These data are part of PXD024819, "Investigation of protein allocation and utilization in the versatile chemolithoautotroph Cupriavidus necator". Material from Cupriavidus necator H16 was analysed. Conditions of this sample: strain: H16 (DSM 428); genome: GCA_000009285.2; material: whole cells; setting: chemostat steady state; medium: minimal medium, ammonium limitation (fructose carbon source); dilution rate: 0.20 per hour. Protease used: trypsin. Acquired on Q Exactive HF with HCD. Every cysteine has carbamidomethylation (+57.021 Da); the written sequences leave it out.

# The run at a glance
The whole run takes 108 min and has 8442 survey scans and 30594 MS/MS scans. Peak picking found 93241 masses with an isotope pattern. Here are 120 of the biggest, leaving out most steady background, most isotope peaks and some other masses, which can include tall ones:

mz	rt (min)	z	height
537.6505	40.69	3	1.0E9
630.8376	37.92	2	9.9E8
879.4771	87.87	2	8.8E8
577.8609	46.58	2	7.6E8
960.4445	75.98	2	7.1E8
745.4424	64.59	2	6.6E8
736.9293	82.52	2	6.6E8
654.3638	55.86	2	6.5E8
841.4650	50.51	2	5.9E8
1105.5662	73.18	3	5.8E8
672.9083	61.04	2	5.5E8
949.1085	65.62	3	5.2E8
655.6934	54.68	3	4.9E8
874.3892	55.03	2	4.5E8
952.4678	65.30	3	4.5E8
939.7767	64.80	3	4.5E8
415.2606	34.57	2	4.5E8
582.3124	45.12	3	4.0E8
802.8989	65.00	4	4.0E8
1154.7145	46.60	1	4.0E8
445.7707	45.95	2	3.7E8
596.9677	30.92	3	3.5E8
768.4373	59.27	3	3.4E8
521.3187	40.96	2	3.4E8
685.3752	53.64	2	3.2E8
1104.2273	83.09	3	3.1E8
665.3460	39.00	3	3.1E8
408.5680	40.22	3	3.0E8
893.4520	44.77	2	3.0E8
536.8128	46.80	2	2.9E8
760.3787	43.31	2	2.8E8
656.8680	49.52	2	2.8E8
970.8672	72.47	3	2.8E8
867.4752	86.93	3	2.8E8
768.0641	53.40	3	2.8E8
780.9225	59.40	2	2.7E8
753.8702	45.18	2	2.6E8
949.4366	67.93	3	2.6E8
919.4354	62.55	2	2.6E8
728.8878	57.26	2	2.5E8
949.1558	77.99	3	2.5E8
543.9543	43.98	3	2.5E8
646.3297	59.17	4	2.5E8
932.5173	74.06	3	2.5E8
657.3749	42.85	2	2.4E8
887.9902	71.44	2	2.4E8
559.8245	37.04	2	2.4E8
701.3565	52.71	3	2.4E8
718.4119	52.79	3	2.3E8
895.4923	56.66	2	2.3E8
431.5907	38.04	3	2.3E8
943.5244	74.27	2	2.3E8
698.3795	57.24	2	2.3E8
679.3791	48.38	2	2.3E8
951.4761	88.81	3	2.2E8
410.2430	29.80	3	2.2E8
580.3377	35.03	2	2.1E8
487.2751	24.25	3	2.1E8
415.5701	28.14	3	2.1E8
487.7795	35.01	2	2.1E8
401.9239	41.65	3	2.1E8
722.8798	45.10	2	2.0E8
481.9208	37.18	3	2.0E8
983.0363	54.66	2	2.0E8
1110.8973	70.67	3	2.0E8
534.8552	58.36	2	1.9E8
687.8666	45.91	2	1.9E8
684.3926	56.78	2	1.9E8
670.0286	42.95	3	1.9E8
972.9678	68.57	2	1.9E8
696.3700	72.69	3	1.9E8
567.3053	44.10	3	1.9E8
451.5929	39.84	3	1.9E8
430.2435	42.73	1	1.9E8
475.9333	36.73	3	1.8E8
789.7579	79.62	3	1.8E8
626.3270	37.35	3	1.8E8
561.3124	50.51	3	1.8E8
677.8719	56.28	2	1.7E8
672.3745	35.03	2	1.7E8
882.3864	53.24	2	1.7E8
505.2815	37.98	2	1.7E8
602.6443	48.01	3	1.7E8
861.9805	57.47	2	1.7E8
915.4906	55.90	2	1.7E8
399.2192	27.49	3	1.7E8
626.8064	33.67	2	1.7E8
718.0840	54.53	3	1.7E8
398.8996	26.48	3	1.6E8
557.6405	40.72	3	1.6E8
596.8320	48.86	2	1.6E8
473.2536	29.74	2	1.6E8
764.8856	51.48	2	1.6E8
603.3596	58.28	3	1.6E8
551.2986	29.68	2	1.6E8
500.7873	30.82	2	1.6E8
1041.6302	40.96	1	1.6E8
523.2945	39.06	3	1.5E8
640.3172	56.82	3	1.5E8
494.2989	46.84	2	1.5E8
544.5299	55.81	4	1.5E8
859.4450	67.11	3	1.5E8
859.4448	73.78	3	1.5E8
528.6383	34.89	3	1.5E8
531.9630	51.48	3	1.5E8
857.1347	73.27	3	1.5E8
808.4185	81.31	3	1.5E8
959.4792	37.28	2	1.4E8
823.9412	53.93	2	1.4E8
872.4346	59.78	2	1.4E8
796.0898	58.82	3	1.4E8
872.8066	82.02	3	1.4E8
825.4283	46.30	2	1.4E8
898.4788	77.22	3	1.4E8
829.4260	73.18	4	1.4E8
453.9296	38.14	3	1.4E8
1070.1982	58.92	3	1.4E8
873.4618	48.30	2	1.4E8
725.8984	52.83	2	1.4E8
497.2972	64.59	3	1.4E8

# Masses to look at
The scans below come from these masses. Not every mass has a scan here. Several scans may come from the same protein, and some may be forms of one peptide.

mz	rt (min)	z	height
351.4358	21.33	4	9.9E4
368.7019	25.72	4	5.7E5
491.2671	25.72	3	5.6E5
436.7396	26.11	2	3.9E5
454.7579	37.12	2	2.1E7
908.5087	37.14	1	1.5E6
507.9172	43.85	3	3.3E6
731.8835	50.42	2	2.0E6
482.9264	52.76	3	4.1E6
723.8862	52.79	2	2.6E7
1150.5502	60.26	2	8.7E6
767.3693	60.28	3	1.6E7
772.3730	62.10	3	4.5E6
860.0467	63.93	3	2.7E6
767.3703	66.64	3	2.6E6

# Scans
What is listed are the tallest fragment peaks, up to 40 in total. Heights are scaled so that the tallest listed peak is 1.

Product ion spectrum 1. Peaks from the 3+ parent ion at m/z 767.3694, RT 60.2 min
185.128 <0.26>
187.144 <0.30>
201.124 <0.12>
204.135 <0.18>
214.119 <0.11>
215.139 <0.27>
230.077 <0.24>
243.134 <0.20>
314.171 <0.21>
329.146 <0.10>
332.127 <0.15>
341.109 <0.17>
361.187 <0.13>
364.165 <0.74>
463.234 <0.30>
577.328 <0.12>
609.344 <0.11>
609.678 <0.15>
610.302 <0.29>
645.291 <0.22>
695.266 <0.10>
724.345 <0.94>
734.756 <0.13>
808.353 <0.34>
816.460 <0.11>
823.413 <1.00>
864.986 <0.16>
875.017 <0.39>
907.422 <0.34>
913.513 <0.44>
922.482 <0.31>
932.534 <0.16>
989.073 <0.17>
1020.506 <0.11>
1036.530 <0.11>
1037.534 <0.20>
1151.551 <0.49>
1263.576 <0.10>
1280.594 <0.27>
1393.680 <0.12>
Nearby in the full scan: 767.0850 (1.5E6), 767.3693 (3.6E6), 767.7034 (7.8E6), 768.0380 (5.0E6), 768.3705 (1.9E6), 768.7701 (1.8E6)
Peptide call: LAEMEAYVLEN[+0.9840]NVVNFVCGK - good, 90%; else LAEMEAYVLENN[+0.9840]VVNFVCGK - speculative, 5%
From: Trigger factor (tig, Q0KBK5)
Fragment ions (best match): 204.135 y2 +GK; 364.165 y3 +C; 463.234 y4 +V; 610.302 y5 +F; 724.345 y6 +N; 823.413 y7 +V; 922.482 y8 +V; 1036.530 y9 +N; 1151.551 y10 +N[+0.9840]; 1280.594 y11 +E; 1393.680 y12 +L; 185.128 b2 +LA; 314.171 b3 +E; 645.291 b6 +MEA; 808.353 b7 +Y; 907.422 b8 +V; 1020.506 b9 +L; 1263.576 y11-NH3; 214.119 int(NV); 215.139 int(LE-CO); 230.077 int(N[+0.9840]N); 243.134 int(LE); 329.146 int(N[+0.9840]NV); 332.127 int(AEM); 361.187 int(VNF)

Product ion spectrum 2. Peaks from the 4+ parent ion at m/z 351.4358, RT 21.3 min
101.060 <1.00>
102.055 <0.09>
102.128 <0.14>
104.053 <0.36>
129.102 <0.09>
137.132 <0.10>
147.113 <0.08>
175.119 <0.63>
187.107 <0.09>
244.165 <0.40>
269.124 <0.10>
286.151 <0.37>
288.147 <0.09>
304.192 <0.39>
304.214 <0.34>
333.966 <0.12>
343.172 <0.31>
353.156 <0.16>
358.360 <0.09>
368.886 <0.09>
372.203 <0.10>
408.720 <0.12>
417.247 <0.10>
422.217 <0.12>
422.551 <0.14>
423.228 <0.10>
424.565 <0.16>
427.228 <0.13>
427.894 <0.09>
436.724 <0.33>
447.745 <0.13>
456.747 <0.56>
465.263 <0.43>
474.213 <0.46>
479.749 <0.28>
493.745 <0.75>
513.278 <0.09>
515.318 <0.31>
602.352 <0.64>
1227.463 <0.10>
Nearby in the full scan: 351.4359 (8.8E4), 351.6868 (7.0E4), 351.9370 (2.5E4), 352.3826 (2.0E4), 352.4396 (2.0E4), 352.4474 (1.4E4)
Peptide call: MRADIRENLER - firm, 99%
From: Trigger factor (tig, Q0KBK5)
Fragment ions: 175.119 y1 +R; 417.247 y3 +LE; 408.720 y6++ +REN; 465.263 y7++ +I; 424.565 y10+++ +RAD; 288.147 b2 +MR; 474.213 b4 +AD; 372.203 b6++ +IR; 436.724 b7++ +E; 493.745 b8++ +N; 286.151 y2-H2O; 513.278 y4-H2O; 456.747 y7-NH3++; 343.172 int(RAD); 102.055 imm E; 104.053 imm M

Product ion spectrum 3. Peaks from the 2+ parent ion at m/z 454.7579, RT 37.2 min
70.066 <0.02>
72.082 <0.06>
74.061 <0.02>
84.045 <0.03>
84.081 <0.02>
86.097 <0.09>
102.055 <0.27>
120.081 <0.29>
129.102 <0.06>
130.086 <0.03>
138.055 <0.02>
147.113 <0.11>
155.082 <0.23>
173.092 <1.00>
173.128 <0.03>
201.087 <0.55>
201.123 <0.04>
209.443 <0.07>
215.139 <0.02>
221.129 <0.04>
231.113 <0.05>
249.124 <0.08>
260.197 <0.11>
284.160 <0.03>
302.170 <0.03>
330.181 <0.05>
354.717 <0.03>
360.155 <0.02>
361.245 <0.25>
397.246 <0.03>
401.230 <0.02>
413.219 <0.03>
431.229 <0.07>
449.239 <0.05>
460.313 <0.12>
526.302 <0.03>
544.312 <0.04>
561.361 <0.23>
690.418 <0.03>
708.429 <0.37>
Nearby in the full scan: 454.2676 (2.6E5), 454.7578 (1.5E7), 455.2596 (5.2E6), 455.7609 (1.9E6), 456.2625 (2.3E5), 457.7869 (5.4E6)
Peptide call: AEFTVTLK - firm, 99%
From: Trigger factor (tig, Q0KBK5)
Fragment ions: 147.113 y1 +K; 260.197 y2 +L; 361.245 y3 +T; 460.313 y4 +V; 561.361 y5 +T; 708.429 y6 +F; 354.717 y6++; 201.087 b2 +AE; 129.102 y1-H2O; 130.086 y1-NH3; 690.418 y6-H2O; 173.092 a2; 173.128 int(TV-CO); 201.123 int(TV); 215.139 int(TL); 221.129 int(FT-CO); 231.113 int(FT-H2O); 249.124 int(FT); 284.160 int(TVT-H2O); 302.170 int(TVT); 449.239 int(FTVT); 72.082 imm V; 74.061 imm T; 84.045 imm E-H2O; 84.081 imm K-NH3; 86.097 imm L/I; 102.055 imm E; 120.081 imm F

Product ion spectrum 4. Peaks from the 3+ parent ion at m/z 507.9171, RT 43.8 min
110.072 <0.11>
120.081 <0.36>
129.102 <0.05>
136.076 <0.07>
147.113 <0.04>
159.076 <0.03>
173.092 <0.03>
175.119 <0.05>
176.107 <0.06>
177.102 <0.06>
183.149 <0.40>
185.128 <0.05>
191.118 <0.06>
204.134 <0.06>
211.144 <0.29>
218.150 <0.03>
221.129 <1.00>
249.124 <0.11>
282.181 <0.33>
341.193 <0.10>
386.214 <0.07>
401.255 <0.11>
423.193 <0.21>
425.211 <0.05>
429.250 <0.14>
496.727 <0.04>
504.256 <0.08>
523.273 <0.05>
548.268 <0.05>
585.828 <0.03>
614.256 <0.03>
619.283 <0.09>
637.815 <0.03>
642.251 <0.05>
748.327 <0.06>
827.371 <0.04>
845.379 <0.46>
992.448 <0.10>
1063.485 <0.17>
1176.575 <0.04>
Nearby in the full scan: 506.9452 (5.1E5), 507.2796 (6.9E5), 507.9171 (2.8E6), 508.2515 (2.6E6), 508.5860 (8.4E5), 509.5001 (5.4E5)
Peptide call: TFPLAFPEDYHGK - firm, 99%
From: Trigger factor (tig, Q0KBK5)
Fragment ions: 147.113 y1 +K; 204.134 y2 +G; 341.193 y3 +H; 504.256 y4 +Y; 619.283 y5 +D; 748.327 y6 +E; 845.379 y7 +P; 423.193 y7++; 992.448 y8 +F; 496.727 y8++; 1063.485 y9 +A; 1176.575 y10 +L; 425.211 y11+++ +P; 249.124 b2 +TF; 129.102 y1-H2O; 827.371 y7-H2O; 221.129 a2; 183.149 int(PL-CO); 185.128 int(LA); 211.144 int(PL); 282.181 int(PLA); 429.250 int(FPLA); 642.251 int(PEDYH); 110.072 imm H; 120.081 imm F; 136.076 imm Y

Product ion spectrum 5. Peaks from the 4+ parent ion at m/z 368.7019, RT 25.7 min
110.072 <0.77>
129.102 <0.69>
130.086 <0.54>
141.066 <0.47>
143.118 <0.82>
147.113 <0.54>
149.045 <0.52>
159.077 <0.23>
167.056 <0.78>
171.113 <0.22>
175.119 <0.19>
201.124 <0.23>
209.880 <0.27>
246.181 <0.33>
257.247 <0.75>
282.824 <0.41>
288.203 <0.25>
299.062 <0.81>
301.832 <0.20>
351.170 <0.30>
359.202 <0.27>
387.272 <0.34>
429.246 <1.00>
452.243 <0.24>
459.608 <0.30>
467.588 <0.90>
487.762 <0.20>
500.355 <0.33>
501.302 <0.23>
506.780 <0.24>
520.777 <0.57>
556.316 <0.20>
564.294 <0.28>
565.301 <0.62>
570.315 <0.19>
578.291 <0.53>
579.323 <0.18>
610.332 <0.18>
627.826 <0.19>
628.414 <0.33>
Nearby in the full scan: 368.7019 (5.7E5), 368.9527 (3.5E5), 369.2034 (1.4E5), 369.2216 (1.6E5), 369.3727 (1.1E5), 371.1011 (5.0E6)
Peptide call: ADIRENLEREVK - good, 90%
From: Trigger factor (tig, Q0KBK5)
Fragment ions: 147.113 y1 +K; 246.181 y2 +V; 429.246 y10+++; 467.588 y11+++ +D; 129.102 y1-H2O; 130.086 y1-NH3; 159.077 a2

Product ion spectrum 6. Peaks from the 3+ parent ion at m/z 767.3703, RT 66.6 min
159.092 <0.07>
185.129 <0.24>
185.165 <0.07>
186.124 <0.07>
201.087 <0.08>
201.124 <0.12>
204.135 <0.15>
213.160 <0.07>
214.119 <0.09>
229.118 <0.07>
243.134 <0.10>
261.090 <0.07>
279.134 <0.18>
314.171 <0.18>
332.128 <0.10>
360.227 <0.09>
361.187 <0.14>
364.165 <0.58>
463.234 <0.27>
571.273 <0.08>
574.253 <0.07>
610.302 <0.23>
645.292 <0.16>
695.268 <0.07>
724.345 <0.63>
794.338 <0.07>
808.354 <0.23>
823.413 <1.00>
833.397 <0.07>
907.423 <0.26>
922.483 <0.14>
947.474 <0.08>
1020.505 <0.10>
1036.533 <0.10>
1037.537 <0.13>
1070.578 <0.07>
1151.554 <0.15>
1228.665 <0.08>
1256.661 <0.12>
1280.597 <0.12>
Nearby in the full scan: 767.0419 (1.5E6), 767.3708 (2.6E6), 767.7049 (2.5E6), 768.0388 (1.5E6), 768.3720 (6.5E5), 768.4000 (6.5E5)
Same precursor as scan 1, but 6 min later. Shared peaks include scan 1's y4, y5, y6, y7, y8, y9, y10 and y11.
Peptide call: LAEMEAYVLEN[+0.9840]NVVNFVCGK - good, 85%; else LAEMEAYVLENN[+0.9840]VVNFVCGK - speculative, 15%
From: Trigger factor (tig, Q0KBK5)
Fragment ions (best match): 204.135 y2 +GK; 364.165 y3 +C; 463.234 y4 +V; 610.302 y5 +F; 724.345 y6 +N; 823.413 y7 +V; 922.483 y8 +V; 1036.533 y9 +N; 1151.554 y10 +N[+0.9840]; 1280.597 y11 +E; 185.129 b2 +LA; 314.171 b3 +E; 574.253 b5 +ME; 645.292 b6 +A; 808.354 b7 +Y; 907.423 b8 +V; 1020.505 b9 +L; 186.124 y2-H2O; 185.165 int(VL-CO); 201.087 int(AE); 213.160 int(VL); 214.119 int(NV); 243.134 int(LE); 261.090 int(EM); 332.128 int(AEM); 361.187 int(VNF)

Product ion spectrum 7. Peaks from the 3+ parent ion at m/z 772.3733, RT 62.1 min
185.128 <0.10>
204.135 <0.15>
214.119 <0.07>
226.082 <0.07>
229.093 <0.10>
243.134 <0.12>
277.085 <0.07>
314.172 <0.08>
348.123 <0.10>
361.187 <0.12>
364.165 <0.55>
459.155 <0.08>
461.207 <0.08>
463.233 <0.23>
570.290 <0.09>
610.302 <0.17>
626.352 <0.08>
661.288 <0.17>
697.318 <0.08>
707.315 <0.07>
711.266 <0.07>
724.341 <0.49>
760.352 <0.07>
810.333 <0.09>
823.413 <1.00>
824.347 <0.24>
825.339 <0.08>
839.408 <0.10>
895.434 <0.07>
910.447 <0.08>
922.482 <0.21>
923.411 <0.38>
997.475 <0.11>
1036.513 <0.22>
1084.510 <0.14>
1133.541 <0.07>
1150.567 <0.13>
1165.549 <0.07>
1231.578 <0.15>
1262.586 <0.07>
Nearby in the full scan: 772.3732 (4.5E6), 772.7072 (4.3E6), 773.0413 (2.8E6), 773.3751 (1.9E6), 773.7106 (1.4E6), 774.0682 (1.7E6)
Compared with scan 6, this peptide measures about 15.01 Da heavier. Shared peaks include that scan's b3, y2, y3, y4, y5, y6, y7 and y8.
Peptide call: LAEM[+15.9949]EAYVLENNVVNFVCGK - firm, 99%
From: Trigger factor (tig, Q0KBK5)
Fragment ions: 204.135 y2 +GK; 364.165 y3 +C; 463.233 y4 +V; 610.302 y5 +F; 724.341 y6 +N; 823.413 y7 +V; 922.482 y8 +V; 1150.567 y10 +NN; 185.128 b2 +LA; 314.172 b3 +E; 461.207 b4 +M[+15.9949]; 661.288 b6 +EA; 824.347 b7 +Y; 923.411 b8 +V; 1165.549 b10 +LE; 707.315 y6-NH3; 1133.541 y10-NH3; 760.352 b7-CH4SO; 214.119 int(NV); 229.093 int(NN); 243.134 int(LE); 277.085 int(EM[+15.9949]); 348.123 int(AEM[+15.9949]); 361.187 int(VNF)

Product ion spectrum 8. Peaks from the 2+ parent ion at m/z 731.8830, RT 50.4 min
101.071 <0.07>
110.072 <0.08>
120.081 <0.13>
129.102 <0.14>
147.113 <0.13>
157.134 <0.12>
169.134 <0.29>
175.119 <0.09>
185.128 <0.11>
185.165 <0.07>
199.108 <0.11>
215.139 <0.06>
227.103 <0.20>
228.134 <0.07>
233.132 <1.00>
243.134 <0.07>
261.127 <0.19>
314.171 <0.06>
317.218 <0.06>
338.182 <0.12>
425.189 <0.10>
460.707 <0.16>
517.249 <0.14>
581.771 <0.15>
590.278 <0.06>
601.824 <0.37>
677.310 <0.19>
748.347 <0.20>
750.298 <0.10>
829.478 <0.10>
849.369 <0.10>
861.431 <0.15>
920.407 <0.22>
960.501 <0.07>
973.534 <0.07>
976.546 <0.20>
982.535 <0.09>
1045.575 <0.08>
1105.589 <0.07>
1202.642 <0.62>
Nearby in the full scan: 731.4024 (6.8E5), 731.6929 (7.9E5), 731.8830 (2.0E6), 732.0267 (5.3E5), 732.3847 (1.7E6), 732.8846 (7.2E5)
Peptide call: M[+15.9949]LPEFEQAALGLK - firm, 99%
From: Trigger factor (tig, Q0KBK5)
Fragment ions: 147.113 y1 +K; 317.218 y3 +GL; 829.478 y8; 976.546 y9 +F; 1105.589 y10 +E; 1202.642 y11 +P; 601.824 y11++; 261.127 b2 +M[+15.9949]L; 129.102 y1-H2O; 233.132 a2; 157.134 int(AL-CO); 185.128 int(AL); 199.108 int(PE-CO); 227.103 int(PE); 101.071 imm Q; 120.081 imm F

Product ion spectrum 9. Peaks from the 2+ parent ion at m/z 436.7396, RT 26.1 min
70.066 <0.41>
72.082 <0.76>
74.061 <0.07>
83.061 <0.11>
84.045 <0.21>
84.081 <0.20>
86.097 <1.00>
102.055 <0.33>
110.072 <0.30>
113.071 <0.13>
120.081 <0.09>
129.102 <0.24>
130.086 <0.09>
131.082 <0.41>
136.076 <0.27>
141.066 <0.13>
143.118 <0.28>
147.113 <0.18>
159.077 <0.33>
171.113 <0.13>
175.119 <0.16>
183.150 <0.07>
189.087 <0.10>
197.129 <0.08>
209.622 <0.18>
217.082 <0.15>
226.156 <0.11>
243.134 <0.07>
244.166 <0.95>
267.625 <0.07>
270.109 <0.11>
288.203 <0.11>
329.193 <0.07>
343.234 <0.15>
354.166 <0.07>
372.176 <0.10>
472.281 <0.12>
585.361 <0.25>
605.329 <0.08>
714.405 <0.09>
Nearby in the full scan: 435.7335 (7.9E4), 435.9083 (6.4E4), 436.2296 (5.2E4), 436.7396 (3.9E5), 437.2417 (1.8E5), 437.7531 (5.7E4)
Peptide call: ASELEVPK - firm, 99%
From: Trigger factor (tig, Q0KBK5)
Fragment ions: 147.113 y1 +K; 244.166 y2 +P; 343.234 y3 +V; 472.281 y4 +E; 585.361 y5 +L; 714.405 y6 +E; 159.077 b2 +AS; 129.102 y1-H2O; 130.086 y1-NH3; 226.156 y2-H2O; 141.066 b2-H2O; 270.109 b3-H2O; 131.082 a2; 189.087 int(SE-CO); 197.129 int(VP); 217.082 int(SE); 243.134 int(EL); 354.166 int(ELE-H2O); 372.176 int(ELE); 70.066 imm P; 72.082 imm V; 84.045 imm E-H2O; 84.081 imm K-NH3; 86.097 imm L/I; 102.055 imm E

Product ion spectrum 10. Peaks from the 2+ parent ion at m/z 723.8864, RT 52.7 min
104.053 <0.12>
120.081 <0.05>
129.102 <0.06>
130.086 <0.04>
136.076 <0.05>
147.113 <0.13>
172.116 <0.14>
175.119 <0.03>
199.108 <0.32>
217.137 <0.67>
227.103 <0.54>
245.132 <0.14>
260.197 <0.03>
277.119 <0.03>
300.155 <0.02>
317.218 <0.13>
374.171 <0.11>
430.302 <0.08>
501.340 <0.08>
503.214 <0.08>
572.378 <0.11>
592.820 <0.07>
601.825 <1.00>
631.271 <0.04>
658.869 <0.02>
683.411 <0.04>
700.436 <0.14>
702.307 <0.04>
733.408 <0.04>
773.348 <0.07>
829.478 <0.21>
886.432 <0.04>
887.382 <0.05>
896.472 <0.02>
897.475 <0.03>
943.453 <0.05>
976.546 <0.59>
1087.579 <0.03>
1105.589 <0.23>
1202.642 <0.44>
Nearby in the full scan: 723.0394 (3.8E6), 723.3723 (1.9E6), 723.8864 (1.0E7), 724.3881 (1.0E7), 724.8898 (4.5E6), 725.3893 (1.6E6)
Relative to scan 8, the neutral mass is about 15.99 Da lighter. Shared peaks include that scan's y1, y3, y8, y9, y10, y11 and y11++. Shifted by that mass: that scan's b2 to 245.132.
Peptide call: MLPEFEQAALGLK - firm, 99%
From: Trigger factor (tig, Q0KBK5)
Fragment ions: 147.113 y1 +K; 260.197 y2 +L; 317.218 y3 +G; 430.302 y4 +L; 501.340 y5 +A; 572.378 y6 +A; 700.436 y7 +Q; 829.478 y8 +E; 976.546 y9 +F; 1105.589 y10 +E; 1202.642 y11 +P; 601.825 y11++; 245.132 b2 +ML; 129.102 y1-H2O; 130.086 y1-NH3; 683.411 y7-NH3; 1087.579 y10-H2O; 592.820 y11-H2O++; 217.137 a2; 199.108 int(PE-CO); 227.103 int(PE); 277.119 int(EF); 374.171 int(PEF); 503.214 int(PEFE); 631.271 int(PEFEQ); 702.307 int(PEFEQA); 104.053 imm M; 120.081 imm F

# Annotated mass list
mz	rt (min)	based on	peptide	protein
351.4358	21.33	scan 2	MRADIRENLER	tig
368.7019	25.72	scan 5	ADIRENLEREVK	tig
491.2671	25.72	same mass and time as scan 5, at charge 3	ADIRENLEREVK	tig
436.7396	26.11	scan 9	ASELEVPK	tig
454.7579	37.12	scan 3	AEFTVTLK	tig
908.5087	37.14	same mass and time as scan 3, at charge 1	AEFTVTLK	tig
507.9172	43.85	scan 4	TFPLAFPEDYHGK	tig
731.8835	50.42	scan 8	M[+15.9949]LPEFEQAALGLK	tig
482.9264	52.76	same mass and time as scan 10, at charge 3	MLPEFEQAALGLK	tig
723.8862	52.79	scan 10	MLPEFEQAALGLK	tig
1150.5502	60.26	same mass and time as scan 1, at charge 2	LAEMEAYVLEN[+0.9840]NVVNFVCGK (site uncertain)	tig
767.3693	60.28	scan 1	LAEMEAYVLEN[+0.9840]NVVNFVCGK (site uncertain)	tig
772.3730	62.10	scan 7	LAEM[+15.9949]EAYVLENNVVNFVCGK	tig
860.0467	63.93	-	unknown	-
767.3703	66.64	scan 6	LAEMEAYVLEN[+0.9840]NVVNFVCGK (site uncertain)	tig

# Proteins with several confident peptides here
- Scans 1, 2, 3, 4, 5, 6, 7, 8, 9 and 10: 7 peptides of Trigger factor (tig, Q0KBK5). These scans cover residues 206-218, 224-236, 243-250, 278-291, 309-316 and 410-429 of its 451 residues.